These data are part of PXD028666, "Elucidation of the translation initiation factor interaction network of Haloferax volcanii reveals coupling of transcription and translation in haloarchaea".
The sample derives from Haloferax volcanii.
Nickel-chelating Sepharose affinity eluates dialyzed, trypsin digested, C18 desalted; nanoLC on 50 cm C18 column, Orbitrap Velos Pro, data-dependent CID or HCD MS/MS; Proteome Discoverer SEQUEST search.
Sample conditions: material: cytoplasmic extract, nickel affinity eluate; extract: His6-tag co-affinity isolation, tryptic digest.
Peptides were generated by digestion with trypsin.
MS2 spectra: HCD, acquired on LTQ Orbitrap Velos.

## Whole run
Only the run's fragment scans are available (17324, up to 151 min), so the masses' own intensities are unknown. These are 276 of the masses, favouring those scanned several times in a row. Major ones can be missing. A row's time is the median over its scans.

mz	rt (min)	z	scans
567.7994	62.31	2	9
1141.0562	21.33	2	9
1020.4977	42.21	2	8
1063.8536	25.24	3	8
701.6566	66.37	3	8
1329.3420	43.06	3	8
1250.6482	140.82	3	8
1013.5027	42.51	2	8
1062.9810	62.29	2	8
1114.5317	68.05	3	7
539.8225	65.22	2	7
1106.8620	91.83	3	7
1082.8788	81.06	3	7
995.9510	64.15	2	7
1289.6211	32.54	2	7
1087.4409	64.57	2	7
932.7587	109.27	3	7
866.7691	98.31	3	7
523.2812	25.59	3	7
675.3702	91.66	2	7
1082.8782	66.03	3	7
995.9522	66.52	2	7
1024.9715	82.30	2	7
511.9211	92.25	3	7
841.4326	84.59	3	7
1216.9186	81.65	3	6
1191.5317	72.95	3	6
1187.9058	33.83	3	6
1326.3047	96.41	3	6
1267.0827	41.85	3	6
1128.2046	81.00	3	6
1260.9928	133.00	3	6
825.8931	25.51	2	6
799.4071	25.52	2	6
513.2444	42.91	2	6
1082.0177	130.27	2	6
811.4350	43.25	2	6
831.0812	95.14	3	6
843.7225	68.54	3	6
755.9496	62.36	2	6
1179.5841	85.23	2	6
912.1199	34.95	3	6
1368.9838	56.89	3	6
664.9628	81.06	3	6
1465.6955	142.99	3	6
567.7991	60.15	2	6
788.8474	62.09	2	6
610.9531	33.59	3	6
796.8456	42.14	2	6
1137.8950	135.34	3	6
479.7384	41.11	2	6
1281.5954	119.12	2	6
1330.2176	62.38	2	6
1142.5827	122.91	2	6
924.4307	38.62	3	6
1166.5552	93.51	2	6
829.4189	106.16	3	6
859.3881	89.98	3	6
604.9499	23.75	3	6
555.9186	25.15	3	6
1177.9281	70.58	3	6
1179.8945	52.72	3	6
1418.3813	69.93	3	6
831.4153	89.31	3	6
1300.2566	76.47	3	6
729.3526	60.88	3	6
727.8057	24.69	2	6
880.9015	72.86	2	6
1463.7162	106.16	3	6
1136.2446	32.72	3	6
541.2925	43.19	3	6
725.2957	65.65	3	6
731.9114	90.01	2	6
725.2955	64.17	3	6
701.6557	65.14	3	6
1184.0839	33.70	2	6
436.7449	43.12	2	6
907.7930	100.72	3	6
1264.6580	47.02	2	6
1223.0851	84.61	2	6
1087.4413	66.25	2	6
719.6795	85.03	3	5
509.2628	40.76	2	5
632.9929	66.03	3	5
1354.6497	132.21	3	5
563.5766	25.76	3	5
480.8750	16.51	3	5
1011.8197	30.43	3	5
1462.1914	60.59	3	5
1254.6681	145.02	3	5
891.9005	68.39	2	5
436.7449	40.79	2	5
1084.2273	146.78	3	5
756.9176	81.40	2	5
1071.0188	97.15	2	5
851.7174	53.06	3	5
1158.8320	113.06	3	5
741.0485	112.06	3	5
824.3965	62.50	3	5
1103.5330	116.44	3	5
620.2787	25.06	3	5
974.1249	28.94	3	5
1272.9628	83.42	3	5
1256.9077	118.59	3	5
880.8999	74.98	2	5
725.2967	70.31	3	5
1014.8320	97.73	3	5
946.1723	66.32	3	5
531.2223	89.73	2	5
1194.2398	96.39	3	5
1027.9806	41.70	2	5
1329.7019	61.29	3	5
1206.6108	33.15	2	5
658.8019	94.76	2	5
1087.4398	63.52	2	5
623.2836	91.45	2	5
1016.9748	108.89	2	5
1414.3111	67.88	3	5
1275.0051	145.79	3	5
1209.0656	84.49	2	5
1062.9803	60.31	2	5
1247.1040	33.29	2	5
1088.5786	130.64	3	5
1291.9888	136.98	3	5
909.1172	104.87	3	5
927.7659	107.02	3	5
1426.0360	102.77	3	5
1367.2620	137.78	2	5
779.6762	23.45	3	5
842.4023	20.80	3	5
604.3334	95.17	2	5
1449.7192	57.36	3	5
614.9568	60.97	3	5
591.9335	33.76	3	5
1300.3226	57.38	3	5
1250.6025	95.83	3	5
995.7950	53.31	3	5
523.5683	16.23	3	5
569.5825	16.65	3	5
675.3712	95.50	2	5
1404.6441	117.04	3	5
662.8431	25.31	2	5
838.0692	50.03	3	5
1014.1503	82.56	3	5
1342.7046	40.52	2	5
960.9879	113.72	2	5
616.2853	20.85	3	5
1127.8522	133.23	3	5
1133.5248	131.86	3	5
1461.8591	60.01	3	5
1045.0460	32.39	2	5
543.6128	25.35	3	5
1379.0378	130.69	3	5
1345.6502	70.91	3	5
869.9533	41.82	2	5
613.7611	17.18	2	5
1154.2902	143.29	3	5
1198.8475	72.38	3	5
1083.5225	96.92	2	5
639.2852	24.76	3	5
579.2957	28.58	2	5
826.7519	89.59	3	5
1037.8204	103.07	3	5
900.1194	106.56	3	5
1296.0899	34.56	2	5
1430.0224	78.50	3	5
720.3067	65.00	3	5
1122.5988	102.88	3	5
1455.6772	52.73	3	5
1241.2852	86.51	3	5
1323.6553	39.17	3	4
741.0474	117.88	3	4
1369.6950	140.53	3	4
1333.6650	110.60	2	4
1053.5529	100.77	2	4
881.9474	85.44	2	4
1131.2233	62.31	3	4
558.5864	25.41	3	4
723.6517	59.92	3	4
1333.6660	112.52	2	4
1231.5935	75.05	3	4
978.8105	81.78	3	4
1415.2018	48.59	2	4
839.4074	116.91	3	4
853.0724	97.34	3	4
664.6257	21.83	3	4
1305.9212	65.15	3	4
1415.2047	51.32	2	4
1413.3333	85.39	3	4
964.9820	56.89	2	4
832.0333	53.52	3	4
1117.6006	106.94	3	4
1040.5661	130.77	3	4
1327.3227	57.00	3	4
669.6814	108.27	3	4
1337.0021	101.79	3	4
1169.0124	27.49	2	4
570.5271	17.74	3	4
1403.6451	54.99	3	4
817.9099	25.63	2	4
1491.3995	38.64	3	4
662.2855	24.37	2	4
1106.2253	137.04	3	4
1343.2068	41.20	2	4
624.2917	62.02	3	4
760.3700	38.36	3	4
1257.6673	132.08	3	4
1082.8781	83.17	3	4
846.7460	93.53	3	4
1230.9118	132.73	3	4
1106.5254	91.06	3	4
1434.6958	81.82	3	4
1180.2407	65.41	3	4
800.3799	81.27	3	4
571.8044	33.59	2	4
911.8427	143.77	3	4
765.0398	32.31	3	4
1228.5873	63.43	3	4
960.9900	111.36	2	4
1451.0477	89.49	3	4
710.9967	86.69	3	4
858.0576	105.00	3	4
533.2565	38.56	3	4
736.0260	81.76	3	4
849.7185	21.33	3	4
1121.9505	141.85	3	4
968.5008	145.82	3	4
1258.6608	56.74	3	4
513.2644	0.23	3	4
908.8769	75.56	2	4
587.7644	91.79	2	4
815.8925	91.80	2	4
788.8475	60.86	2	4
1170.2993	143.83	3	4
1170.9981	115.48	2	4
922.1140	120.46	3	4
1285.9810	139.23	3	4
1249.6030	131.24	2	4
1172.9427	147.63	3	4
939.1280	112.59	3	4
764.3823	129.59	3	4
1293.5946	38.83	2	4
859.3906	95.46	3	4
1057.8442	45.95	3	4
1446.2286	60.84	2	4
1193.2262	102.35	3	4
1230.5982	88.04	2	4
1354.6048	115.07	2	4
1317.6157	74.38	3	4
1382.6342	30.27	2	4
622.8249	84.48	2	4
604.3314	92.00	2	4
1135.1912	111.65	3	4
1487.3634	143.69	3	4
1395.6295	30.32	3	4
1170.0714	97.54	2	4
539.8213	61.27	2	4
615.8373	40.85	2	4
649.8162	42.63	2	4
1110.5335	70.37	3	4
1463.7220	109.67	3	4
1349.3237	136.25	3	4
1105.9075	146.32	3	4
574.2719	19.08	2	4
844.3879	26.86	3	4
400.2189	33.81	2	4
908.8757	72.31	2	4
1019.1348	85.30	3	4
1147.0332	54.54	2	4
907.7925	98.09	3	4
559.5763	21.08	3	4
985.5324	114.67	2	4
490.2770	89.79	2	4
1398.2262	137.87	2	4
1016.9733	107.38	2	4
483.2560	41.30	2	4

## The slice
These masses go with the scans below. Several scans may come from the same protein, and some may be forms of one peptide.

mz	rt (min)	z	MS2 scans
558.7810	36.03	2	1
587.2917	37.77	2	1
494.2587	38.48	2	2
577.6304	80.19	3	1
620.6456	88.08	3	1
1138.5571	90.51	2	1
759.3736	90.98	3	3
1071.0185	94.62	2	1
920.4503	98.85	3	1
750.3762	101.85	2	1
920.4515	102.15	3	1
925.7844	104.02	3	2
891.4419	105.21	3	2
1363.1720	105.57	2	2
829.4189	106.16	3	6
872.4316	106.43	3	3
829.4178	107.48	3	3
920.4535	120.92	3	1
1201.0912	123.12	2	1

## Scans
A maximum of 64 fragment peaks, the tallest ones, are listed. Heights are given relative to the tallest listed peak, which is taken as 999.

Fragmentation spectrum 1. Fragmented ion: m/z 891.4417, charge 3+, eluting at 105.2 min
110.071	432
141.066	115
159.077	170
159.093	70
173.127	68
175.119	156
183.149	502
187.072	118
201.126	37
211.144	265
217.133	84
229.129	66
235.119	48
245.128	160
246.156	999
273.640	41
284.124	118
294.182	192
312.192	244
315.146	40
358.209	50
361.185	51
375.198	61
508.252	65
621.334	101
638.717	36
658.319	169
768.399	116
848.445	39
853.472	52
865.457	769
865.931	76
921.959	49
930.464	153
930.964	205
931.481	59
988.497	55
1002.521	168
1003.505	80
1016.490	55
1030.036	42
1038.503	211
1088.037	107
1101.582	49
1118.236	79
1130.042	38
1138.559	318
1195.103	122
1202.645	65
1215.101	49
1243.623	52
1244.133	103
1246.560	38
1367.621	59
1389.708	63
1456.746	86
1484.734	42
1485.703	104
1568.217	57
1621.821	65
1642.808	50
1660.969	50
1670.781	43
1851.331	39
Top hit: GEPLTVTDEGREWTVHPFLFDAR
Estimated confidence: confident, 99%
Also possible: none found
From: NUDIX domain-containing protein (JK351_12485, A0A8T5C3S2)
Fragment assignments:
110.071	432	immonium H
141.066	115	?
159.077	170	a2
159.093	70	immonium W
173.127	68	internal-TV-28
175.119	156	y1
183.149	502	internal-PL-28
187.072	118	b2
201.126	37	internal-TV
211.144	265	internal-PL
217.133	84	internal-PF-28
229.129	66	y2-17
235.119	48	internal-HP
245.128	160	internal-PF
246.156	999	y2
273.640	41	?
284.124	118	b3
294.182	192	internal-PLT-18
312.192	244	internal-PLT
315.146	40	?
358.209	50	?
361.185	51	y3
375.198	61	?
508.252	65	y4
621.334	101	y5
638.717	36	?
658.319	169	?
768.399	116	y6
848.445	39	?
853.472	52	?
865.457	769	y7
865.931	76	?
921.959	49	y15-17^2
930.464	153	y15^2
930.964	205	y15^2 M+1
931.481	59	?
988.497	55	?
1002.521	168	y8
1003.505	80	?
1016.490	55	?
1030.036	42	?
1038.503	211	y17^2
1088.037	107	y18^2
1101.582	49	y9
1118.236	79	?
1130.042	38	y19-17^2
1138.559	318	y19^2
1195.103	122	y20^2
1202.645	65	y10
1215.101	49	?
1243.623	52	y21^2
1244.133	103	y21^2 M+1
1246.560	38	?
1367.621	59	?
1389.708	63	?
1456.746	86	?
1484.734	42	?
1485.703	104	?
1568.217	57	?
1621.821	65	?
1642.808	50	?
1660.969	50	?
1670.781	43	?
1851.331	39	?

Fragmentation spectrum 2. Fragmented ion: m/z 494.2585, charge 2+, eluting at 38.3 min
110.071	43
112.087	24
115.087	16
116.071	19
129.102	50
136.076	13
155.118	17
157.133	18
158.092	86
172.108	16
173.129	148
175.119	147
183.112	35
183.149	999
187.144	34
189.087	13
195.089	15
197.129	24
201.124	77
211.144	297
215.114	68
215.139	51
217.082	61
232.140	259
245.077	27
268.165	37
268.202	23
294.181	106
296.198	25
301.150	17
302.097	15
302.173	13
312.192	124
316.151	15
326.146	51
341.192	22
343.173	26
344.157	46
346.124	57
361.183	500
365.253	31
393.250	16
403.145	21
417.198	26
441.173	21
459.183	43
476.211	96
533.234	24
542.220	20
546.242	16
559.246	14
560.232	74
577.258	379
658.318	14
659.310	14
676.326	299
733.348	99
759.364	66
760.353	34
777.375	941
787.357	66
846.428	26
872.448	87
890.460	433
Top hit: PLTVTDEGR
Estimated confidence: confident, 99%
Also possible: none found
From: NUDIX domain-containing protein (JK351_12485, A0A8T5C3S2)
Fragment assignments:
110.071	43	?
112.087	24	immonium R-17
115.087	16	?
116.071	19	?
129.102	50	?
136.076	13	?
155.118	17	?
157.133	18	?
158.092	86	y1-17
172.108	16	?
173.129	148	internal-TV-28
175.119	147	y1
183.112	35	internal-TV-18
183.149	999	a2
187.144	34	internal-LT-28
189.087	13	internal-TD-28
195.089	15	?
197.129	24	internal-LT-18
201.124	77	internal-TV
211.144	297	b2
215.114	68	y2-17
215.139	51	internal-LT
217.082	61	internal-TD
232.140	259	y2
245.077	27	internal-DE
268.165	37	?
268.202	23	?
294.181	106	b3-18
296.198	25	?
301.150	17	?
302.097	15	internal-DEG
302.173	13	internal-TVT
312.192	124	b3
316.151	15	internal-VTD
326.146	51	?
341.192	22	?
343.173	26	y3-18
344.157	46	y3-17
346.124	57	internal-TDE
361.183	500	y3
365.253	31	?
393.250	16	b4-18
403.145	21	internal-TDEG
417.198	26	internal-TVTD
441.173	21	?
459.183	43	y4-17
476.211	96	y4
533.234	24	?
542.220	20	?
546.242	16	?
559.246	14	y5-18
560.232	74	y5-17
577.258	379	y5
658.318	14	y6-18
659.310	14	?
676.326	299	y6
733.348	99	?
759.364	66	y7-18
760.353	34	y7-17
777.375	941	y7
787.357	66	?
846.428	26	?
872.448	87	y8-18
890.460	433	y8

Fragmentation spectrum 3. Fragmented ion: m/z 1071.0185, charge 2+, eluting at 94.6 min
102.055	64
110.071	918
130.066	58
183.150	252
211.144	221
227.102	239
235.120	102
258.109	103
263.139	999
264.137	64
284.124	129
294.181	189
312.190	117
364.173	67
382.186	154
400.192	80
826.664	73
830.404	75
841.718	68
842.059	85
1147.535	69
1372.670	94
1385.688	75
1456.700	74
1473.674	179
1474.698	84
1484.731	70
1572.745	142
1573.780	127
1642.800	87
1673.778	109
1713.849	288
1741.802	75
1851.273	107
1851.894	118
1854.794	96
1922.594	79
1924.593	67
Top hit: AGEPLTVTDEGREWTVHPF
Estimated confidence: probable, 90%
Also possible: none found
From: NUDIX domain-containing protein (JK351_12485, A0A8T5C3S2)
Fragment assignments:
102.055	64	immonium E
110.071	918	immonium H
130.066	58	?
183.150	252	internal-PL-28
211.144	221	internal-PL
227.102	239	internal-EP
235.120	102	internal-HP
258.109	103	b3
263.139	999	y2
264.137	64	?
284.124	129	internal-GEP
294.181	189	internal-PLT-18
312.190	117	internal-PLT
364.173	67	?
382.186	154	y3-18
400.192	80	?
826.664	73	?
830.404	75	?
841.718	68	?
842.059	85	?
1147.535	69	?
1372.670	94	?
1385.688	75	?
1456.700	74	?
1473.674	179	y12
1474.698	84	?
1484.731	70	?
1572.745	142	y13
1573.780	127	?
1642.800	87	?
1673.778	109	y14
1713.849	288	?
1741.802	75	?
1851.273	107	?
1851.894	118	?
1854.794	96	?
1922.594	79	?
1924.593	67	?

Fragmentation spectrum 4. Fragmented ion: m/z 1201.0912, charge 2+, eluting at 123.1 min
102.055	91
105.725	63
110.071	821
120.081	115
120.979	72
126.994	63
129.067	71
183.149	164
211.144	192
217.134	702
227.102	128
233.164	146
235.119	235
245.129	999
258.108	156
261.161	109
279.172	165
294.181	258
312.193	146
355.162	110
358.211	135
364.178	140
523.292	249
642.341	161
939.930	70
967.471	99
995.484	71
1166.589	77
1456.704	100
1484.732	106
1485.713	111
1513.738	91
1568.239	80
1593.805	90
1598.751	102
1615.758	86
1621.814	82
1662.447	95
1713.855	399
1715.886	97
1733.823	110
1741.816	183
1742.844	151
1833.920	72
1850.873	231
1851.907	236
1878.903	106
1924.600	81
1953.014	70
Relative to scan 3, the neutral mass is about 260.15 Da heavier. The peaks in common include scan 3's b3. Shifted by that mass: that scan's y2 to 523.292 (y4 here), y12 to 1733.823 (y14 here).
Top hit: AGEPLTVTDEGREWTVHPFLF
Estimated confidence: probable, 90%
Also possible: none found
From: NUDIX domain-containing protein (JK351_12485, A0A8T5C3S2)
Fragment assignments:
102.055	91	immonium E
105.725	63	?
110.071	821	immonium H
120.081	115	immonium F
120.979	72	?
126.994	63	?
129.067	71	b2
183.149	164	?
211.144	192	?
217.134	702	?
227.102	128	?
233.164	146	?
235.119	235	?
245.129	999	?
258.108	156	b3
261.161	109	y2-18
279.172	165	y2
294.181	258	internal-PLT-18
312.193	146	internal-PLT
355.162	110	b4
358.211	135	internal-PFL
364.178	140	?
523.292	249	y4
642.341	161	?
939.930	70	?
967.471	99	y16^2
995.484	71	b10-18
1166.589	77	?
1456.704	100	?
1484.732	106	?
1485.713	111	?
1513.738	91	?
1568.239	80	?
1593.805	90	?
1598.751	102	?
1615.758	86	y13-17
1621.814	82	?
1662.447	95	?
1713.855	399	a16
1715.886	97	?
1733.823	110	y14
1741.816	183	b16
1742.844	151	?
1833.920	72	?
1850.873	231	?
1851.907	236	?
1878.903	106	b17
1924.600	81	?
1953.014	70	?

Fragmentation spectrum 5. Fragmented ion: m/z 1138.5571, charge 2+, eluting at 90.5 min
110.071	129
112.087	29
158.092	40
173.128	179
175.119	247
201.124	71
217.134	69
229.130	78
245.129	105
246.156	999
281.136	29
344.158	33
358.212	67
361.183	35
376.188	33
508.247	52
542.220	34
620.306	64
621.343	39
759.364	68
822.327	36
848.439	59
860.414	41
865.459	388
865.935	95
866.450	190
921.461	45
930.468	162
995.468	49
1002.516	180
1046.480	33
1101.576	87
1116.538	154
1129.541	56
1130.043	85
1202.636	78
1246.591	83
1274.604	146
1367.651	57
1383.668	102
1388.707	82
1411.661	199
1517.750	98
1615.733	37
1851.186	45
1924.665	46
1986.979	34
Against scan 1, the neutral mass is about 396.20 Da lighter. Recurring here: that scan's y3, y4, y5, y7, y8, y9, y10 and y15^2.
Top hit: TVTDEGREWTVHPFLFDAR
Estimated confidence: confident, 99%
Also possible: none found
From: NUDIX domain-containing protein (JK351_12485, A0A8T5C3S2)
Fragment assignments:
110.071	129	immonium H
112.087	29	immonium R-17
158.092	40	y1-17
173.128	179	a2
175.119	247	y1
201.124	71	b2
217.134	69	internal-PF-28
229.130	78	y2-17
245.129	105	internal-PF
246.156	999	y2
281.136	29	?
344.158	33	y3-17
358.212	67	internal-PFL
361.183	35	y3
376.188	33	internal-LFD
508.247	52	y4
542.220	34	?
620.306	64	internal-PFLFD
621.343	39	y5
759.364	68	b7
822.327	36	?
848.439	59	y7-17
860.414	41	?
865.459	388	y7
865.935	95	y14^2
866.450	190	?
921.461	45	y15-18^2
930.468	162	y15^2
995.468	49	?
1002.516	180	y8
1046.480	33	?
1101.576	87	y9
1116.538	154	?
1129.541	56	parent-18^2
1130.043	85	parent-17^2
1202.636	78	y10
1246.591	83	?
1274.604	146	b11
1367.651	57	?
1383.668	102	a12
1388.707	82	y11
1411.661	199	b12
1517.750	98	y12
1615.733	37	?
1851.186	45	?
1924.665	46	?
1986.979	34	?

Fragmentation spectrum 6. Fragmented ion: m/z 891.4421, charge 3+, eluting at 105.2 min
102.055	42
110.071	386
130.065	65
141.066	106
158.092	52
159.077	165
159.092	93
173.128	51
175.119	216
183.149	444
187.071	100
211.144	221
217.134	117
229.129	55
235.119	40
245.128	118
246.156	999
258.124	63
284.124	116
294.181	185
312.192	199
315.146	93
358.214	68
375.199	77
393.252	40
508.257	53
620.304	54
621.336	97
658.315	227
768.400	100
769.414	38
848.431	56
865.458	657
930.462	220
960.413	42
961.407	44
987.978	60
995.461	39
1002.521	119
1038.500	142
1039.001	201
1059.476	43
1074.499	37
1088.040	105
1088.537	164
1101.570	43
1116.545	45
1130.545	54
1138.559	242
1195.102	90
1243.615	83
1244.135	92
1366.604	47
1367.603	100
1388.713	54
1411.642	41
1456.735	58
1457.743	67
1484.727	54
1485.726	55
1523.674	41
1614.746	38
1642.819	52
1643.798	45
Same precursor as scan 1 and at about the same time. Recurring here: that scan's y6, y7, y8, y15^2, y17^2, y18^2, y19^2 and y20^2.
Top hit: GEPLTVTDEGREWTVHPFLFDAR
Estimated confidence: confident, 99%
Also possible: none found
From: NUDIX domain-containing protein (JK351_12485, A0A8T5C3S2)
Fragment assignments:
102.055	42	immonium E
110.071	386	immonium H
130.065	65	?
141.066	106	?
158.092	52	y1-17
159.077	165	a2
159.092	93	immonium W
173.128	51	?
175.119	216	y1
183.149	444	internal-PL-28
187.071	100	b2
211.144	221	internal-PL
217.134	117	internal-PF-28
229.129	55	y2-17
235.119	40	internal-HP
245.128	118	internal-PF
246.156	999	y2
258.124	63	?
284.124	116	b3
294.181	185	internal-PLT-18
312.192	199	internal-PLT
315.146	93	?
358.214	68	internal-PFL
375.199	77	?
393.252	40	?
508.257	53	y4
620.304	54	internal-PFLFD
621.336	97	y5
658.315	227	?
768.400	100	y6
769.414	38	?
848.431	56	y7-17
865.458	657	y7
930.462	220	y15^2
960.413	42	?
961.407	44	?
987.978	60	y16^2
995.461	39	?
1002.521	119	y8
1038.500	142	y17^2
1039.001	201	y17^2 M+1
1059.476	43	?
1074.499	37	?
1088.040	105	y18^2
1088.537	164	y18^2 M+1
1101.570	43	?
1116.545	45	?
1130.545	54	?
1138.559	242	y19^2
1195.102	90	y20^2
1243.615	83	?
1244.135	92	?
1366.604	47	?
1367.603	100	?
1388.713	54	y11
1411.642	41	?
1456.735	58	?
1457.743	67	?
1484.727	54	?
1485.726	55	?
1523.674	41	?
1614.746	38	?
1642.819	52	?
1643.798	45	?

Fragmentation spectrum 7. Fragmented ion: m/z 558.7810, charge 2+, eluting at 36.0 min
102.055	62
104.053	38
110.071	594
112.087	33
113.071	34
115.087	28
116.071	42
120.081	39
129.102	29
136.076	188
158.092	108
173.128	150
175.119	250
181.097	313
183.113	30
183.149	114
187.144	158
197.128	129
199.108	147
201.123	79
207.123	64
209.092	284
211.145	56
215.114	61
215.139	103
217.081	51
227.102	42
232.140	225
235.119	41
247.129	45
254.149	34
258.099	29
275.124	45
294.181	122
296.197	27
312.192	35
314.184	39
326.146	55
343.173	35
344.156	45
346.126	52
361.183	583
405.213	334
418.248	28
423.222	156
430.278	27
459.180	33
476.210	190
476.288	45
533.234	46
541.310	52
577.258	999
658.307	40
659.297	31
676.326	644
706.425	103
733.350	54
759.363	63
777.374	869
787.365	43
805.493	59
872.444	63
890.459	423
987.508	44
Compared with scan 2, the neutral mass is about 129.04 Da heavier. The peaks in common include scan 2's y1, y2, y3, y4, y5, y6, y7 and y8.
Top hit: EPLTVTDEGR
Estimated confidence: confident, 99%
Also possible: none found
From: NUDIX domain-containing protein (JK351_12485, A0A8T5C3S2)
Fragment assignments:
102.055	62	a1
104.053	38	?
110.071	594	?
112.087	33	immonium R-17
113.071	34	?
115.087	28	?
116.071	42	?
120.081	39	?
129.102	29	?
136.076	188	?
158.092	108	y1-17
173.128	150	internal-TV-28
175.119	250	y1
181.097	313	?
183.113	30	internal-TV-18
183.149	114	internal-PL-28
187.144	158	internal-LT-28
197.128	129	internal-LT-18
199.108	147	a2
201.123	79	internal-TV
207.123	64	?
209.092	284	b2-18
211.145	56	internal-PL
215.114	61	y2-17
215.139	103	internal-LT
217.081	51	internal-TD
227.102	42	b2
232.140	225	y2
235.119	41	?
247.129	45	?
254.149	34	?
258.099	29	?
275.124	45	?
294.181	122	?
296.197	27	?
312.192	35	a3
314.184	39	?
326.146	55	?
343.173	35	y3-18
344.156	45	y3-17
346.126	52	internal-TDE
361.183	583	y3
405.213	334	?
418.248	28	?
423.222	156	b4-18
430.278	27	?
459.180	33	y4-17
476.210	190	y4
476.288	45	?
533.234	46	?
541.310	52	?
577.258	999	y5
658.307	40	?
659.297	31	y6-17
676.326	644	y6
706.425	103	?
733.350	54	?
759.363	63	y7-18
777.374	869	y7
787.365	43	?
805.493	59	?
872.444	63	y8-18
890.459	423	y8
987.508	44	y9

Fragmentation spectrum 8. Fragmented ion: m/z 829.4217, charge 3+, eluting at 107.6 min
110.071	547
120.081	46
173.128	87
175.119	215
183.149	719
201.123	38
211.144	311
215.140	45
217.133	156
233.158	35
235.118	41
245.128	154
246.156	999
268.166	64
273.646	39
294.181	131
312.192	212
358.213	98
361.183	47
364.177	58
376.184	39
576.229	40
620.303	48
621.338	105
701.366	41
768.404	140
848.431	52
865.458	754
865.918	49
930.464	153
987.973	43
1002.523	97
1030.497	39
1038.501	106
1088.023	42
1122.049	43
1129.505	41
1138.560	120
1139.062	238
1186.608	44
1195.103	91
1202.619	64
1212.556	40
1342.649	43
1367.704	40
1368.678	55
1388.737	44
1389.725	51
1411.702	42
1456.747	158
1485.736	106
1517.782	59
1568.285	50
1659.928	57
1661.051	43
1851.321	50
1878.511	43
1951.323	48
Compared with scan 1, this peptide measures about 186.06 Da lighter. Shared peaks include scan 1's y5, y6, y7, y8, y15^2, y17^2, y19^2 and y20^2.
Top hit: PLTVTDEGREWTVHPFLFDAR
Estimated confidence: confident, 99%
Also possible: none found
From: NUDIX domain-containing protein (JK351_12485, A0A8T5C3S2)
Fragment assignments:
110.071	547	immonium H
120.081	46	immonium F
173.128	87	internal-TV-28
175.119	215	y1
183.149	719	a2
201.123	38	internal-TV
211.144	311	b2
215.140	45	internal-LT
217.133	156	internal-PF-28
233.158	35	?
235.118	41	internal-HP
245.128	154	internal-PF
246.156	999	y2
268.166	64	?
273.646	39	?
294.181	131	b3-18
312.192	212	b3
358.213	98	internal-PFL
361.183	47	y3
364.177	58	?
376.184	39	internal-LFD
576.229	40	?
620.303	48	?
621.338	105	y5
701.366	41	?
768.404	140	y6
848.431	52	y7-17
865.458	754	y7
865.918	49	?
930.464	153	y15^2
987.973	43	y16^2
1002.523	97	y8
1030.497	39	?
1038.501	106	y17^2
1088.023	42	?
1122.049	43	?
1129.505	41	?
1138.560	120	y19^2
1139.062	238	y19^2 M+1
1186.608	44	?
1195.103	91	y20^2
1202.619	64	?
1212.556	40	?
1342.649	43	?
1367.704	40	?
1368.678	55	?
1388.737	44	?
1389.725	51	?
1411.702	42	?
1456.747	158	?
1485.736	106	?
1517.782	59	?
1568.285	50	?
1659.928	57	?
1661.051	43	?
1851.321	50	?
1878.511	43	?
1951.323	48	?

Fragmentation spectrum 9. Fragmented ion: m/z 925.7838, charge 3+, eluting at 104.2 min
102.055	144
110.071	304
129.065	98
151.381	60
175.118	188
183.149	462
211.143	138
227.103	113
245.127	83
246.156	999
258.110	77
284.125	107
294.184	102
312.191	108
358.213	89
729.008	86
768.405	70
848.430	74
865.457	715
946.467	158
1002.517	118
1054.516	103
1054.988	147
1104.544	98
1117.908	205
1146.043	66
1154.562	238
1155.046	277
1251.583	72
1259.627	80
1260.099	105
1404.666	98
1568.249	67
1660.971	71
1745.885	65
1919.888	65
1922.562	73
Top hit: AGEPLTVTDEGREW[Dioxidation]TVHPFLFDAR
Estimated confidence: unlikely, 35%
Also possible: other, likely, 65%
From: NUDIX domain-containing protein (JK351_12485, A0A8T5C3S2), if the peptide is right
Fragment assignments:
102.055	144	immonium E
110.071	304	immonium H
129.065	98	b2
151.381	60	?
175.118	188	y1
183.149	462	internal-PL-28
211.143	138	internal-PL
227.103	113	internal-EP
245.127	83	internal-PF
246.156	999	y2
258.110	77	b3
284.125	107	internal-GEP
294.184	102	internal-PLT-18
312.191	108	internal-PLT
358.213	89	internal-PFL
729.008	86	?
768.405	70	y6
848.430	74	y7-17
865.457	715	y7
946.467	158	y15^2
1002.517	118	y8
1054.516	103	?
1054.988	147	?
1104.544	98	?
1117.908	205	?
1146.043	66	y19-17^2
1154.562	238	y19^2
1155.046	277	?
1251.583	72	?
1259.627	80	y21^2
1260.099	105	?
1404.666	98	?
1568.249	67	?
1660.971	71	?
1745.885	65	?
1919.888	65	?
1922.562	73	?

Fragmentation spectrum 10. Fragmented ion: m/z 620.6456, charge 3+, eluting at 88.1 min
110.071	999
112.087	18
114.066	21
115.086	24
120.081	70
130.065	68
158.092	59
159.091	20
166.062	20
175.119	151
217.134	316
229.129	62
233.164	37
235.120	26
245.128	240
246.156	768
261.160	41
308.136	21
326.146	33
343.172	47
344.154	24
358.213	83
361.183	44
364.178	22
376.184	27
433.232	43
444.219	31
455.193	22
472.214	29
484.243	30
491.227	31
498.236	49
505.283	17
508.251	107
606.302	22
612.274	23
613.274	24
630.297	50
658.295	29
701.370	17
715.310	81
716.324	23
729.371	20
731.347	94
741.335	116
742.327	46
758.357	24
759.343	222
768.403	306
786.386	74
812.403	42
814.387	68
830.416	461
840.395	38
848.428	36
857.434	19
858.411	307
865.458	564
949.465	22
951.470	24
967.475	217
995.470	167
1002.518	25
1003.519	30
Relative to scan 5, the neutral mass is about 416.18 Da lighter. Shared peaks include that scan's y1, y2, y3, y4, y7 and y8. Moved by the same mass: scan 5's b7 to 343.172 (b3 here), b11 to 858.411 (b7 here), b12 to 995.470 (b8 here).
Top hit: EGREWTVHPFLFDAR
Estimated confidence: confident, 99%
Also possible: none found
From: NUDIX domain-containing protein (JK351_12485, A0A8T5C3S2)
Fragment assignments:
110.071	999	immonium H
112.087	18	immonium R-17
114.066	21	?
115.086	24	?
120.081	70	immonium F
130.065	68	?
158.092	59	y1-17
159.091	20	immonium W
166.062	20	?
175.119	151	y1
217.134	316	internal-PF-28
229.129	62	y2-17
233.164	37	internal-FL-28
235.120	26	internal-HP
245.128	240	internal-PF
246.156	768	y2
261.160	41	internal-FL
308.136	21	?
326.146	33	b3-17
343.172	47	b3
344.154	24	y3-17
358.213	83	internal-PFL
361.183	44	y3
364.178	22	?
376.184	27	internal-LFD
433.232	43	y7^2
444.219	31	a4
455.193	22	b4-17
472.214	29	b4
484.243	30	?
491.227	31	y4-17
498.236	49	b8^2
505.283	17	internal-PFLF
508.251	107	y4
606.302	22	?
612.274	23	?
613.274	24	?
630.297	50	a5
658.295	29	b5
701.370	17	?
715.310	81	?
716.324	23	?
729.371	20	?
731.347	94	a6
741.335	116	b6-18
742.327	46	?
758.357	24	?
759.343	222	b6
768.403	306	y6
786.386	74	?
812.403	42	?
814.387	68	?
830.416	461	a7
840.395	38	b7-18
848.428	36	y7-17
857.434	19	y14-17^2
858.411	307	b7
865.458	564	y7
949.465	22	?
951.470	24	?
967.475	217	a8
995.470	167	b8
1002.518	25	y8
1003.519	30	y8 M+1

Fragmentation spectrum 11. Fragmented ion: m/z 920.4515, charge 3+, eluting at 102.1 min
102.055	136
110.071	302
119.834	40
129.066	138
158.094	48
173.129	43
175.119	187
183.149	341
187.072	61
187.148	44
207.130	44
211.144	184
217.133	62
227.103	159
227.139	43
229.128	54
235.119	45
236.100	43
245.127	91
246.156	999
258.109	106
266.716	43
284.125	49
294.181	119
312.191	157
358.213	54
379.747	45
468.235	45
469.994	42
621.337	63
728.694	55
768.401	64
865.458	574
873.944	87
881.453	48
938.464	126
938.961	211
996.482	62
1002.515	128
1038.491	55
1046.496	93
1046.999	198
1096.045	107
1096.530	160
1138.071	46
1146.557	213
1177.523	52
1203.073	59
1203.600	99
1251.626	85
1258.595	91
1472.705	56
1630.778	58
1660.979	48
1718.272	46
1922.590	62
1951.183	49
Relative to scan 6, the neutral mass is about 87.03 Da heavier. The peaks in common include scan 6's y1, y2, y5, y6, y7 and y8.
Top hit: AGEPLTVTDEGREW[Oxidation]TVHPFLFDAR
Estimated confidence: likely, 65%
Also possible: other, unlikely, 35%
From: NUDIX domain-containing protein (JK351_12485, A0A8T5C3S2), if the peptide is right
Fragment assignments:
102.055	136	immonium E
110.071	302	immonium H
119.834	40	?
129.066	138	b2
158.094	48	y1-17
173.129	43	?
175.119	187	y1
183.149	341	internal-PL-28
187.072	61	internal-GE
187.148	44	?
207.130	44	?
211.144	184	internal-PL
217.133	62	internal-PF-28
227.103	159	internal-EP
227.139	43	?
229.128	54	y2-17
235.119	45	internal-HP
236.100	43	?
245.127	91	internal-PF
246.156	999	y2
258.109	106	b3
266.716	43	?
284.125	49	internal-GEP
294.181	119	internal-PLT-18
312.191	157	internal-PLT
358.213	54	internal-PFL
379.747	45	?
468.235	45	?
469.994	42	?
621.337	63	y5
728.694	55	?
768.401	64	y6
865.458	574	y7
873.944	87	y14^2
881.453	48	?
938.464	126	y15^2
938.961	211	y15^2 M+1
996.482	62	b18^2
1002.515	128	y8
1038.491	55	?
1046.496	93	y17^2
1046.999	198	y17^2 M+1
1096.045	107	y18^2
1096.530	160	?
1138.071	46	?
1146.557	213	y19^2
1177.523	52	?
1203.073	59	?
1203.600	99	?
1251.626	85	y21^2
1258.595	91	?
1472.705	56	?
1630.778	58	?
1660.979	48	?
1718.272	46	?
1922.590	62	?
1951.183	49	?

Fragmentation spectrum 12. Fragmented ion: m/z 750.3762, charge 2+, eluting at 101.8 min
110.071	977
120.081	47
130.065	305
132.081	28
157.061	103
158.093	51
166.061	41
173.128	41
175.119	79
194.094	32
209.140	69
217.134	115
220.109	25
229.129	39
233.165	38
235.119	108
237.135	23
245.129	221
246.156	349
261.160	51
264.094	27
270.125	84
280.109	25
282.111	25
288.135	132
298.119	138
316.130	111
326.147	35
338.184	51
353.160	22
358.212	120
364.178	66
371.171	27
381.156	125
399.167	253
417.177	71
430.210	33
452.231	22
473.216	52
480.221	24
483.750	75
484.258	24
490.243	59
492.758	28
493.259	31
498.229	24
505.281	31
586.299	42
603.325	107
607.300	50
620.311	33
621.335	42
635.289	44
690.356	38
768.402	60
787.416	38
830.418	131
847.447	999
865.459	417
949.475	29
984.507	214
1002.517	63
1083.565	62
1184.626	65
Top hit: none found

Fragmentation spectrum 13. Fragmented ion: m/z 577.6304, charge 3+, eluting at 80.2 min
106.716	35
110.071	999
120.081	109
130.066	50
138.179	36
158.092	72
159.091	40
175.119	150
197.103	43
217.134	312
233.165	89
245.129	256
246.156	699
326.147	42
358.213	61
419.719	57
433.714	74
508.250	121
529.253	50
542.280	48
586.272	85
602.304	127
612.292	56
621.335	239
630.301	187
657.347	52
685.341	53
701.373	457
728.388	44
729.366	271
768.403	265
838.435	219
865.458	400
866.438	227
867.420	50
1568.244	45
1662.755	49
Relative to scan 10, this peptide measures about 129.05 Da lighter. Recurring here: scan 10's y1, y2, y4, y6 and y7. Shifted by that mass, divided by the ion's charge: that scan's b5 to 529.253 (b4 here), b6 to 630.301 (b5 here), b7 to 729.366 (b6 here), b8^2 to 433.714 (b7^2 here).
Top hit: GREWTVHPFLFDAR
Estimated confidence: confident, 99%
Also possible: none found
From: NUDIX domain-containing protein (JK351_12485, A0A8T5C3S2)
Fragment assignments:
106.716	35	?
110.071	999	immonium H
120.081	109	immonium F
130.066	50	?
138.179	36	?
158.092	72	y1-17
159.091	40	immonium W
175.119	150	y1
197.103	43	b2-17
217.134	312	internal-PF-28
233.165	89	?
245.129	256	internal-PF
246.156	699	y2
326.147	42	b3-17
358.213	61	internal-PFL
419.719	57	?
433.714	74	b7^2
508.250	121	y4
529.253	50	b4
542.280	48	?
586.272	85	?
602.304	127	a5
612.292	56	b5-18
621.335	239	y5
630.301	187	b5
657.347	52	?
685.341	53	?
701.373	457	a6
728.388	44	?
729.366	271	b6
768.403	265	y6
838.435	219	?
865.458	400	y7
866.438	227	?
867.420	50	?
1568.244	45	?
1662.755	49	?

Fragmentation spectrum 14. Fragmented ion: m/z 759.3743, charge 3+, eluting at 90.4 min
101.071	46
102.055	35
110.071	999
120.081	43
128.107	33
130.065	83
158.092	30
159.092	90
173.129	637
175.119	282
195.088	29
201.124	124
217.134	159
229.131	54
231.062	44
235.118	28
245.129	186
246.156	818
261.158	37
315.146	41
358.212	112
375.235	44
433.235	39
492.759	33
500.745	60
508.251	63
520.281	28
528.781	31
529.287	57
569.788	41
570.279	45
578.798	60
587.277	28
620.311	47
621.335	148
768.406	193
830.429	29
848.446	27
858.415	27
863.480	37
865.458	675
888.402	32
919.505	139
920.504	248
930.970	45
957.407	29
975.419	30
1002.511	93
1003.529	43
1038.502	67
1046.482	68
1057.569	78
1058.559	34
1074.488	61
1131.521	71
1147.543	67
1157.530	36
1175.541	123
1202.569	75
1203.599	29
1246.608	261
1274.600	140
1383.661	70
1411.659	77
Same neutral mass as scan 5, at another charge and at about the same time. Shared peaks include scan 5's b11, b12, y1, y2, y4, y5, y7 and y8.
Top hit: TVTDEGREWTVHPFLFDAR
Estimated confidence: confident, 99%
Also possible: none found
From: NUDIX domain-containing protein (JK351_12485, A0A8T5C3S2)
Fragment assignments:
101.071	46	?
102.055	35	immonium E
110.071	999	immonium H
120.081	43	immonium F
128.107	33	?
130.065	83	?
158.092	30	y1-17
159.092	90	immonium W
173.129	637	a2
175.119	282	y1
195.088	29	?
201.124	124	b2
217.134	159	internal-PF-28
229.131	54	y2-17
231.062	44	?
235.118	28	internal-HP
245.129	186	internal-PF
246.156	818	y2
261.158	37	internal-FL
315.146	41	?
358.212	112	internal-PFL
375.235	44	?
433.235	39	y7^2
492.759	33	y8-18^2
500.745	60	?
508.251	63	y4
520.281	28	?
528.781	31	?
529.287	57	?
569.788	41	?
570.279	45	?
578.798	60	?
587.277	28	?
620.311	47	internal-PFLFD
621.335	148	y5
768.406	193	y6
830.429	29	?
848.446	27	?
858.415	27	?
863.480	37	?
865.458	675	y7
888.402	32	b8
919.505	139	?
920.504	248	?
930.970	45	?
957.407	29	?
975.419	30	?
1002.511	93	y8
1003.529	43	?
1038.502	67	y17^2
1046.482	68	?
1057.569	78	?
1058.559	34	?
1074.488	61	b9
1131.521	71	?
1147.543	67	a10
1157.530	36	b10-18
1175.541	123	b10
1202.569	75	?
1203.599	29	?
1246.608	261	a11
1274.600	140	b11
1383.661	70	a12
1411.659	77	b12

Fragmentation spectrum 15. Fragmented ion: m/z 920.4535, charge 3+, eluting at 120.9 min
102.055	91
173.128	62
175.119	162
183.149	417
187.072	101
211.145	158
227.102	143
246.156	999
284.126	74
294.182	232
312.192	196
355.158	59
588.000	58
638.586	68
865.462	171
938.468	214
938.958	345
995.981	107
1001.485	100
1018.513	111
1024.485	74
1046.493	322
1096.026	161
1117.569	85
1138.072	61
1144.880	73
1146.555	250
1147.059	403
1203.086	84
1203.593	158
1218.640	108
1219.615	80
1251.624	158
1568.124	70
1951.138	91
Relative to scan 6, the neutral mass is about 87.03 Da heavier. Shared peaks include that scan's y1, y2 and y7.
Top hit: AGEPLTVTDEGREWTVH[Oxidation]PFLFDAR
Estimated confidence: probable, 85%
Also possible: other, unlikely, 15%
From: NUDIX domain-containing protein (JK351_12485, A0A8T5C3S2)
Fragment assignments:
102.055	91	immonium E
173.128	62	?
175.119	162	y1
183.149	417	internal-PL-28
187.072	101	internal-GE
211.145	158	internal-PL
227.102	143	internal-EP
246.156	999	y2
284.126	74	internal-GEP
294.182	232	internal-PLT-18
312.192	196	internal-PLT
355.158	59	b4
588.000	58	?
638.586	68	?
865.462	171	y7
938.468	214	y15^2
938.958	345	b17-18^2
995.981	107	y16^2
1001.485	100	y8-17
1018.513	111	y8
1024.485	74	?
1046.493	322	y17^2
1096.026	161	y18^2
1117.569	85	y9
1138.072	61	?
1144.880	73	?
1146.555	250	y19^2
1147.059	403	y19^2 M+1
1203.086	84	y20^2
1203.593	158	y20^2 M+1
1218.640	108	y10
1219.615	80	?
1251.624	158	y21^2
1568.124	70	?
1951.138	91	?

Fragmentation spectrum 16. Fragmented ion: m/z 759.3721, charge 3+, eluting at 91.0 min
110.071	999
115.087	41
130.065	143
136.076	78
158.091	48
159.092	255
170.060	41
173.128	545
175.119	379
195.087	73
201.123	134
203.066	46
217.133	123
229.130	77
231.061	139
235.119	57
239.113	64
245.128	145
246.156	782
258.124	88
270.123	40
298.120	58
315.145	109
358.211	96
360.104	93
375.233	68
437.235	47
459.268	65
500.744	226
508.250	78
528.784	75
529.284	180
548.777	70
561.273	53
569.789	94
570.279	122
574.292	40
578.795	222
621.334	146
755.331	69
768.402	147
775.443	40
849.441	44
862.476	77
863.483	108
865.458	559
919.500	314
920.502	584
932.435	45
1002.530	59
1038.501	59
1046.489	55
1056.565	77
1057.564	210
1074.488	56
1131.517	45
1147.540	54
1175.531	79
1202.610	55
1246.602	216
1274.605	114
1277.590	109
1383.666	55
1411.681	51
Same neutral mass as scan 5, in a different charge state and at about the same time. The peaks in common include that scan's b2, b11, y1, y2, y4, y5 and y7.
Top hit: TVTDEGREWTVHPFLFDAR
Estimated confidence: confident, 99%
Also possible: none found
From: NUDIX domain-containing protein (JK351_12485, A0A8T5C3S2)
Fragment assignments:
110.071	999	immonium H
115.087	41	?
130.065	143	?
136.076	78	?
158.091	48	y1-17
159.092	255	immonium W
170.060	41	?
173.128	545	a2
175.119	379	y1
195.087	73	?
201.123	134	b2
203.066	46	?
217.133	123	internal-PF-28
229.130	77	y2-17
231.061	139	?
235.119	57	internal-HP
239.113	64	?
245.128	145	internal-PF
246.156	782	y2
258.124	88	?
270.123	40	?
298.120	58	?
315.145	109	?
358.211	96	internal-PFL
360.104	93	?
375.233	68	?
437.235	47	?
459.268	65	?
500.744	226	?
508.250	78	y4
528.784	75	?
529.284	180	?
548.777	70	?
561.273	53	?
569.789	94	?
570.279	122	?
574.292	40	?
578.795	222	?
621.334	146	y5
755.331	69	?
768.402	147	y6
775.443	40	?
849.441	44	?
862.476	77	?
863.483	108	?
865.458	559	y7
919.500	314	?
920.502	584	?
932.435	45	?
1002.530	59	?
1038.501	59	y17^2
1046.489	55	a9
1056.565	77	?
1057.564	210	?
1074.488	56	b9
1131.517	45	?
1147.540	54	a10
1175.531	79	b10
1202.610	55	?
1246.602	216	a11
1274.605	114	b11
1277.590	109	?
1383.666	55	?
1411.681	51	?

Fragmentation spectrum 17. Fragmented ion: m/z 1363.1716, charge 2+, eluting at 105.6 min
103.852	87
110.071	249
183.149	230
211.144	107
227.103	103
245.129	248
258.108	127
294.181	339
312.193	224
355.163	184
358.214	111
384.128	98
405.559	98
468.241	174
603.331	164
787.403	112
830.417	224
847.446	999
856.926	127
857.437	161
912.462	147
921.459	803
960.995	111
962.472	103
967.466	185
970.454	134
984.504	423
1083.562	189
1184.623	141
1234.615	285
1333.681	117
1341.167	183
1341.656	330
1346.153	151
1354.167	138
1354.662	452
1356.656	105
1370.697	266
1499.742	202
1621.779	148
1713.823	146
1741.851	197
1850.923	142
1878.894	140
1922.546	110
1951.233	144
Against scan 15, this peptide measures about 34.01 Da lighter. Recurring here: scan 15's b4. Moved by the same mass, divided by the ion's charge: that scan's y8 to 984.504, y9 to 1083.562, y10 to 1184.623, y15^2 to 921.459, y21^2 to 1234.615.
Top hit: AGEPLTVTDEGREWTVHPFLFD[Dehydrated]AR
Estimated confidence: likely, 80%
Also possible: other, unlikely, 20%
From: NUDIX domain-containing protein (JK351_12485, A0A8T5C3S2), if the peptide is right
Fragment assignments:
103.852	87	?
110.071	249	immonium H
183.149	230	internal-PL-28
211.144	107	internal-PL
227.103	103	internal-EP
245.129	248	internal-PF
258.108	127	b3
294.181	339	internal-PLT-18
312.193	224	internal-PLT
355.163	184	b4
358.214	111	internal-PFL
384.128	98	?
405.559	98	?
468.241	174	b5
603.331	164	y5
787.403	112	?
830.417	224	y7-17
847.446	999	y7
856.926	127	y14^2
857.437	161	?
912.462	147	y15-18^2
921.459	803	y15^2
960.995	111	?
962.472	103	?
967.466	185	y8-17
970.454	134	y16-17^2
984.504	423	y8
1083.562	189	y9
1184.623	141	y10
1234.615	285	y21^2
1333.681	117	?
1341.167	183	?
1341.656	330	?
1346.153	151	?
1354.167	138	parent-18^2
1354.662	452	parent-17^2
1356.656	105	?
1370.697	266	y11
1499.742	202	y12
1621.779	148	?
1713.823	146	?
1741.851	197	b16
1850.923	142	?
1878.894	140	b17
1922.546	110	?
1951.233	144	?

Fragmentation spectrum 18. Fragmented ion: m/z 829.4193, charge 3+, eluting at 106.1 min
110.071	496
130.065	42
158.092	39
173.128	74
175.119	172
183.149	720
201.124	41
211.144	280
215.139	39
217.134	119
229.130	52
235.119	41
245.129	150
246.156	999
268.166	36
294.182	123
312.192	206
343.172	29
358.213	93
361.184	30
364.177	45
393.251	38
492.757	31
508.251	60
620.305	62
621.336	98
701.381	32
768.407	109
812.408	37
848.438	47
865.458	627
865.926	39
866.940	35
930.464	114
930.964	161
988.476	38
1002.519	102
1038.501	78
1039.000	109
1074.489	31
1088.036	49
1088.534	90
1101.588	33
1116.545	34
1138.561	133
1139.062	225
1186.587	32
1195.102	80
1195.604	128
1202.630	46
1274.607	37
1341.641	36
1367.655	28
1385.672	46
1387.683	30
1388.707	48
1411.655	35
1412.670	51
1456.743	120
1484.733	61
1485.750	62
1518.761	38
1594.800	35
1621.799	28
The same precursor as scan 8. Shared peaks include scan 8's y5, y6, y7, y8, y15^2, y17^2, y19^2 and y20^2.
Top hit: PLTVTDEGREWTVHPFLFDAR
Estimated confidence: confident, 99%
Also possible: none found
From: NUDIX domain-containing protein (JK351_12485, A0A8T5C3S2)
Fragment assignments:
110.071	496	immonium H
130.065	42	?
158.092	39	y1-17
173.128	74	internal-TV-28
175.119	172	y1
183.149	720	a2
201.124	41	internal-TV
211.144	280	b2
215.139	39	internal-LT
217.134	119	internal-PF-28
229.130	52	y2-17
235.119	41	internal-HP
245.129	150	internal-PF
246.156	999	y2
268.166	36	?
294.182	123	b3-18
312.192	206	b3
343.172	29	y3-18
358.213	93	internal-PFL
361.184	30	y3
364.177	45	?
393.251	38	b4-18
492.757	31	y8-18^2
508.251	60	y4
620.305	62	internal-PFLFD
621.336	98	y5
701.381	32	?
768.407	109	y6
812.408	37	?
848.438	47	y7-17
865.458	627	y7
865.926	39	?
866.940	35	?
930.464	114	y15^2
930.964	161	y15^2 M+1
988.476	38	?
1002.519	102	y8
1038.501	78	y17^2
1039.000	109	y17^2 M+1
1074.489	31	?
1088.036	49	y18^2
1088.534	90	y18^2 M+1
1101.588	33	y9
1116.545	34	?
1138.561	133	y19^2
1139.062	225	y19^2 M+1
1186.587	32	y20-17^2
1195.102	80	y20^2
1195.604	128	y20^2 M+1
1202.630	46	y10
1274.607	37	?
1341.641	36	?
1367.655	28	b12-18
1385.672	46	b12
1387.683	30	?
1388.707	48	y11
1411.655	35	?
1412.670	51	?
1456.743	120	a13
1484.733	61	b13
1485.750	62	?
1518.761	38	?
1594.800	35	?
1621.799	28	b14

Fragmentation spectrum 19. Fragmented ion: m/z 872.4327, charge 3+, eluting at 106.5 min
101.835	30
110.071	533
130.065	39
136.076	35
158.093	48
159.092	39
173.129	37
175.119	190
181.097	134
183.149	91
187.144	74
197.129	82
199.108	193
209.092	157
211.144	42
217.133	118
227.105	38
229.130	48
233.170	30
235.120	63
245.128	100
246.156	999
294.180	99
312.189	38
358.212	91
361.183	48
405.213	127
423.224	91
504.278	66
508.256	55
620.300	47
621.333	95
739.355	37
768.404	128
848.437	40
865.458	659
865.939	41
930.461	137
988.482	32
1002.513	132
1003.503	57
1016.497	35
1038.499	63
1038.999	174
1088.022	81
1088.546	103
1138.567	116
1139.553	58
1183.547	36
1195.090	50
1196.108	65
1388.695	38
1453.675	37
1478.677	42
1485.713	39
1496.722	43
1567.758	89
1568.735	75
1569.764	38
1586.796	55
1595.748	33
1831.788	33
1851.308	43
Compared with scan 1, this peptide measures about 57.03 Da lighter. Recurring here: that scan's y6, y7, y8, y15^2, y17^2, y18^2, y19^2 and y20^2.
Top hit: EPLTVTDEGREWTVHPFLFDAR
Estimated confidence: confident, 99%
Also possible: none found
From: NUDIX domain-containing protein (JK351_12485, A0A8T5C3S2)
Fragment assignments:
101.835	30	?
110.071	533	immonium H
130.065	39	?
136.076	35	?
158.093	48	y1-17
159.092	39	immonium W
173.129	37	?
175.119	190	y1
181.097	134	y3^2
183.149	91	internal-PL-28
187.144	74	?
197.129	82	?
199.108	193	a2
209.092	157	b2-18
211.144	42	internal-PL
217.133	118	internal-PF-28
227.105	38	b2
229.130	48	y2-17
233.170	30	?
235.120	63	internal-HP
245.128	100	internal-PF
246.156	999	y2
294.180	99	?
312.189	38	a3
358.212	91	internal-PFL
361.183	48	y3
405.213	127	?
423.224	91	b4-18
504.278	66	?
508.256	55	y4
620.300	47	?
621.333	95	y5
739.355	37	?
768.404	128	y6
848.437	40	y7-17
865.458	659	y7
865.939	41	y14^2
930.461	137	y15^2
988.482	32	?
1002.513	132	y8
1003.503	57	?
1016.497	35	?
1038.499	63	y17^2
1038.999	174	?
1088.022	81	y18^2
1088.546	103	?
1138.567	116	y19^2
1139.553	58	?
1183.547	36	?
1195.090	50	y20^2
1196.108	65	?
1388.695	38	y11
1453.675	37	?
1478.677	42	?
1485.713	39	?
1496.722	43	b13-18
1567.758	89	?
1568.735	75	?
1569.764	38	?
1586.796	55	?
1595.748	33	b14-18
1831.788	33	?
1851.308	43	?

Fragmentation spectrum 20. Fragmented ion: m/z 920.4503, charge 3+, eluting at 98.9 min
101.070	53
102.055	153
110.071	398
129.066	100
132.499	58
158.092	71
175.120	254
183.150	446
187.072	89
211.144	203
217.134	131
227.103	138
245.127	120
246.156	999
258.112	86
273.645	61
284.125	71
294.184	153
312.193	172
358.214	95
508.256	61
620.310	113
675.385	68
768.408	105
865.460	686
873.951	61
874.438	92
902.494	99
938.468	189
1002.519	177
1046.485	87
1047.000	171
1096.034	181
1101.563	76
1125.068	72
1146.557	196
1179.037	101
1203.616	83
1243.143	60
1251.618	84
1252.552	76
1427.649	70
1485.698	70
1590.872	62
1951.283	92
The same precursor as scan 15, but 22 min earlier. A modification may sit on another residue here, which would move the fragments between the two sites. Shared peaks include that scan's y1, y2, y7, y15^2, y17^2, y18^2, y19^2 and y21^2.
Top hit: AGEPLTVTDEGREW[Oxidation]TVHPFLFDAR
Estimated confidence: likely, 65%
Also possible: other, unlikely, 35%
From: NUDIX domain-containing protein (JK351_12485, A0A8T5C3S2), if the peptide is right
Fragment assignments:
101.070	53	a2
102.055	153	immonium E
110.071	398	immonium H
129.066	100	b2
132.499	58	?
158.092	71	y1-17
175.120	254	y1
183.150	446	internal-PL-28
187.072	89	internal-GE
211.144	203	internal-PL
217.134	131	internal-PF-28
227.103	138	internal-EP
245.127	120	internal-PF
246.156	999	y2
258.112	86	b3
273.645	61	?
284.125	71	internal-GEP
294.184	153	internal-PLT-18
312.193	172	internal-PLT
358.214	95	internal-PFL
508.256	61	y4
620.310	113	internal-PFLFD
675.385	68	?
768.408	105	y6
865.460	686	y7
873.951	61	y14^2
874.438	92	?
902.494	99	?
938.468	189	y15^2
1002.519	177	y8
1046.485	87	y17^2
1047.000	171	?
1096.034	181	y18^2
1101.563	76	?
1125.068	72	?
1146.557	196	y19^2
1179.037	101	?
1203.616	83	?
1243.143	60	?
1251.618	84	y21^2
1252.552	76	?
1427.649	70	?
1485.698	70	?
1590.872	62	?
1951.283	92	?

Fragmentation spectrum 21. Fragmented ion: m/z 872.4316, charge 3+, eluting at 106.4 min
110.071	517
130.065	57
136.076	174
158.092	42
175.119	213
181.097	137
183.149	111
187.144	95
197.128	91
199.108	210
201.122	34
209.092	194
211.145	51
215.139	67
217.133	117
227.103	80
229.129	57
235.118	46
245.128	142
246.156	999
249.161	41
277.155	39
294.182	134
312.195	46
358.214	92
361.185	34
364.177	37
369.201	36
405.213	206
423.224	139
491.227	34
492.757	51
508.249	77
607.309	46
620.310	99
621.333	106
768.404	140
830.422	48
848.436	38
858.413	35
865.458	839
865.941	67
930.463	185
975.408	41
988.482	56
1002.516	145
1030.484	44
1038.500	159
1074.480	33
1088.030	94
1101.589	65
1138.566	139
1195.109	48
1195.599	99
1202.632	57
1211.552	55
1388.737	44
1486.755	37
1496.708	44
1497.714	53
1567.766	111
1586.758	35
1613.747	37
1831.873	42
Same precursor as scan 19 and at about the same time. The peaks in common include that scan's y7, y8, y14^2, y15^2, y17^2, y18^2, y19^2 and y20^2.
Top hit: EPLTVTDEGREWTVHPFLFDAR
Estimated confidence: confident, 99%
Also possible: none found
From: NUDIX domain-containing protein (JK351_12485, A0A8T5C3S2)
Fragment assignments:
110.071	517	immonium H
130.065	57	?
136.076	174	?
158.092	42	y1-17
175.119	213	y1
181.097	137	y3^2
183.149	111	internal-PL-28
187.144	95	internal-LT-28
197.128	91	internal-LT-18
199.108	210	a2
201.122	34	internal-TV
209.092	194	b2-18
211.145	51	internal-PL
215.139	67	internal-LT
217.133	117	internal-PF-28
227.103	80	b2
229.129	57	y2-17
235.118	46	internal-HP
245.128	142	internal-PF
246.156	999	y2
249.161	41	?
277.155	39	?
294.182	134	?
312.195	46	a3
358.214	92	internal-PFL
361.185	34	y3
364.177	37	?
369.201	36	?
405.213	206	?
423.224	139	b4-18
491.227	34	y4-17
492.757	51	y8-18^2
508.249	77	y4
607.309	46	?
620.310	99	internal-PFLFD
621.333	106	y5
768.404	140	y6
830.422	48	?
848.436	38	y7-17
858.413	35	?
865.458	839	y7
865.941	67	y14^2
930.463	185	y15^2
975.408	41	?
988.482	56	?
1002.516	145	y8
1030.484	44	?
1038.500	159	y17^2
1074.480	33	?
1088.030	94	y18^2
1101.589	65	y9
1138.566	139	y19^2
1195.109	48	y20^2
1195.599	99	?
1202.632	57	y10
1211.552	55	?
1388.737	44	?
1486.755	37	?
1496.708	44	b13-18
1497.714	53	b13-18 M+1
1567.766	111	?
1586.758	35	?
1613.747	37	?
1831.873	42	?

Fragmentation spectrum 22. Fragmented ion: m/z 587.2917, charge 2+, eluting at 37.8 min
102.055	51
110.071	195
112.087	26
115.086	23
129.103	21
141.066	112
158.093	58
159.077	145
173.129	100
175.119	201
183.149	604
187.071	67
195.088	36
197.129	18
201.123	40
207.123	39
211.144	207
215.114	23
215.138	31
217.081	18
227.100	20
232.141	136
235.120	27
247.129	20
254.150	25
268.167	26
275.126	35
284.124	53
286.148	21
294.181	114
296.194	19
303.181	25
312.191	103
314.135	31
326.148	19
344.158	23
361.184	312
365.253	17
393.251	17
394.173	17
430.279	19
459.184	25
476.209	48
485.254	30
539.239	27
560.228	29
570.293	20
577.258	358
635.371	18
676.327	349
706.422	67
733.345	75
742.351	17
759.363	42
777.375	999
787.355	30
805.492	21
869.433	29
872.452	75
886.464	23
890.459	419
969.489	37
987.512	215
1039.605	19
Relative to scan 7, this peptide measures about 57.02 Da heavier. The peaks in common include scan 7's y2, y3, y4, y5, y6, y7, y8 and y9. Shifted by that mass: scan 7's b2 to 284.124 (b3 here).
Top hit: GEPLTVTDEGR
Estimated confidence: confident, 99%
Also possible: none found
From: NUDIX domain-containing protein (JK351_12485, A0A8T5C3S2)
Fragment assignments:
102.055	51	immonium E
110.071	195	?
112.087	26	immonium R-17
115.086	23	?
129.103	21	?
141.066	112	?
158.093	58	y1-17
159.077	145	a2
173.129	100	internal-TV-28
175.119	201	y1
183.149	604	internal-PL-28
187.071	67	b2
195.088	36	?
197.129	18	internal-LT-18
201.123	40	internal-TV
207.123	39	?
211.144	207	internal-PL
215.114	23	y2-17
215.138	31	internal-LT
217.081	18	internal-TD
227.100	20	?
232.141	136	y2
235.120	27	?
247.129	20	?
254.150	25	?
268.167	26	?
275.126	35	?
284.124	53	b3
286.148	21	?
294.181	114	internal-PLT-18
296.194	19	?
303.181	25	?
312.191	103	internal-PLT
314.135	31	?
326.148	19	?
344.158	23	y3-17
361.184	312	y3
365.253	17	?
393.251	17	?
394.173	17	?
430.279	19	?
459.184	25	y4-17
476.209	48	y4
485.254	30	y9-18^2
539.239	27	?
560.228	29	y5-17
570.293	20	?
577.258	358	y5
635.371	18	?
676.327	349	y6
706.422	67	?
733.345	75	?
742.351	17	?
759.363	42	y7-18
777.375	999	y7
787.355	30	?
805.492	21	?
869.433	29	?
872.452	75	y8-18
886.464	23	?
890.459	419	y8
969.489	37	?
987.512	215	y9
1039.605	19	?

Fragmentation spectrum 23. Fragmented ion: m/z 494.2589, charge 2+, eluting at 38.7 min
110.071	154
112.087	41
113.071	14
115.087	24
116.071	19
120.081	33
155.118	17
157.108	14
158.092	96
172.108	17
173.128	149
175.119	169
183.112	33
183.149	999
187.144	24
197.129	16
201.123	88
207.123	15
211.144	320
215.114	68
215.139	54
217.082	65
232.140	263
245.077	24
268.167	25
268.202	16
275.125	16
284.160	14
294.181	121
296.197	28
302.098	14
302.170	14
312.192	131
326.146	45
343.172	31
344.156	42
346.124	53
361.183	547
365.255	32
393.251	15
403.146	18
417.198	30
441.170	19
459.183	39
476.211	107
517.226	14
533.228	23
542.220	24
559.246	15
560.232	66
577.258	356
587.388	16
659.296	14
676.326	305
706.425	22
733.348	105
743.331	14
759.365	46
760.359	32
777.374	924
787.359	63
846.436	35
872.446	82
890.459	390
Same precursor as scan 2 and at about the same time. Shared peaks include scan 2's y1, y2, y3, y4, y5, y6, y7 and y8.
Top hit: PLTVTDEGR
Estimated confidence: confident, 99%
Also possible: none found
From: NUDIX domain-containing protein (JK351_12485, A0A8T5C3S2)
Fragment assignments:
110.071	154	?
112.087	41	immonium R-17
113.071	14	?
115.087	24	?
116.071	19	?
120.081	33	?
155.118	17	?
157.108	14	y1-18
158.092	96	y1-17
172.108	17	?
173.128	149	internal-TV-28
175.119	169	y1
183.112	33	internal-TV-18
183.149	999	a2
187.144	24	internal-LT-28
197.129	16	internal-LT-18
201.123	88	internal-TV
207.123	15	?
211.144	320	b2
215.114	68	y2-17
215.139	54	internal-LT
217.082	65	internal-TD
232.140	263	y2
245.077	24	internal-DE
268.167	25	?
268.202	16	?
275.125	16	?
284.160	14	internal-TVT-18
294.181	121	b3-18
296.197	28	?
302.098	14	internal-DEG
302.170	14	internal-TVT
312.192	131	b3
326.146	45	?
343.172	31	y3-18
344.156	42	y3-17
346.124	53	internal-TDE
361.183	547	y3
365.255	32	?
393.251	15	b4-18
403.146	18	internal-TDEG
417.198	30	internal-TVTD
441.170	19	?
459.183	39	y4-17
476.211	107	y4
517.226	14	?
533.228	23	?
542.220	24	?
559.246	15	y5-18
560.232	66	y5-17
577.258	356	y5
587.388	16	?
659.296	14	y6-17
676.326	305	y6
706.425	22	?
733.348	105	?
743.331	14	?
759.365	46	y7-18
760.359	32	?
777.374	924	y7
787.359	63	?
846.436	35	?
872.446	82	y8-18
890.459	390	y8

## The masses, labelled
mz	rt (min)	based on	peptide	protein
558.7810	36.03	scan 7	EPLTVTDEGR	NUDIX domain-containing protein (A0A8T5C3S2)
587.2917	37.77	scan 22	GEPLTVTDEGR	NUDIX domain-containing protein (A0A8T5C3S2)
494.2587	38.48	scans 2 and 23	PLTVTDEGR	NUDIX domain-containing protein (A0A8T5C3S2)
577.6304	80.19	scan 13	GREWTVHPFLFDAR	NUDIX domain-containing protein (A0A8T5C3S2)
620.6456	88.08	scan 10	EGREWTVHPFLFDAR	NUDIX domain-containing protein (A0A8T5C3S2)
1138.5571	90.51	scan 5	TVTDEGREWTVHPFLFDAR	NUDIX domain-containing protein (A0A8T5C3S2)
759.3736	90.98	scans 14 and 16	TVTDEGREWTVHPFLFDAR	NUDIX domain-containing protein (A0A8T5C3S2)
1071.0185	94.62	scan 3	AGEPLTVTDEGREWTVHPF	NUDIX domain-containing protein (A0A8T5C3S2)
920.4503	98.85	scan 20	AGEPLTVTDEGREW[Oxidation]TVHPFLFDAR (uncertain)	NUDIX domain-containing protein (A0A8T5C3S2), if the peptide is right
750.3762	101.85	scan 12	unknown	-
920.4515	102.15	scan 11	AGEPLTVTDEGREW[Oxidation]TVHPFLFDAR (uncertain)	NUDIX domain-containing protein (A0A8T5C3S2), if the peptide is right
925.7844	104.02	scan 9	AGEPLTVTDEGREW[Dioxidation]TVHPFLFDAR (only a guess)	NUDIX domain-containing protein (A0A8T5C3S2), if the peptide is right
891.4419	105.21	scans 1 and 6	GEPLTVTDEGREWTVHPFLFDAR	NUDIX domain-containing protein (A0A8T5C3S2)
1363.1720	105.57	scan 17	AGEPLTVTDEGREWTVHPFLFD[Dehydrated]AR (uncertain)	NUDIX domain-containing protein (A0A8T5C3S2), if the peptide is right
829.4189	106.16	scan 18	PLTVTDEGREWTVHPFLFDAR	NUDIX domain-containing protein (A0A8T5C3S2)
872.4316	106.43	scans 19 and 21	EPLTVTDEGREWTVHPFLFDAR	NUDIX domain-containing protein (A0A8T5C3S2)
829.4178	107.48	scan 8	PLTVTDEGREWTVHPFLFDAR	NUDIX domain-containing protein (A0A8T5C3S2)
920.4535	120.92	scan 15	AGEPLTVTDEGREWTVH[Oxidation]PFLFDAR	NUDIX domain-containing protein (A0A8T5C3S2)
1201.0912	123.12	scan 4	AGEPLTVTDEGREWTVHPFLF	NUDIX domain-containing protein (A0A8T5C3S2)

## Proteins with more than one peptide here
- Scans 1, 2, 3, 4, 5, 6, 7, 8, 10, 13, 14, 15, 16, 18, 19, 21, 22 and 23: 12 peptides of NUDIX domain-containing protein (JK351_12485, A0A8T5C3S2). These scans cover residues 69-92 of its 413 residues. Scans 9, 11, 17 and 20 may belong here too.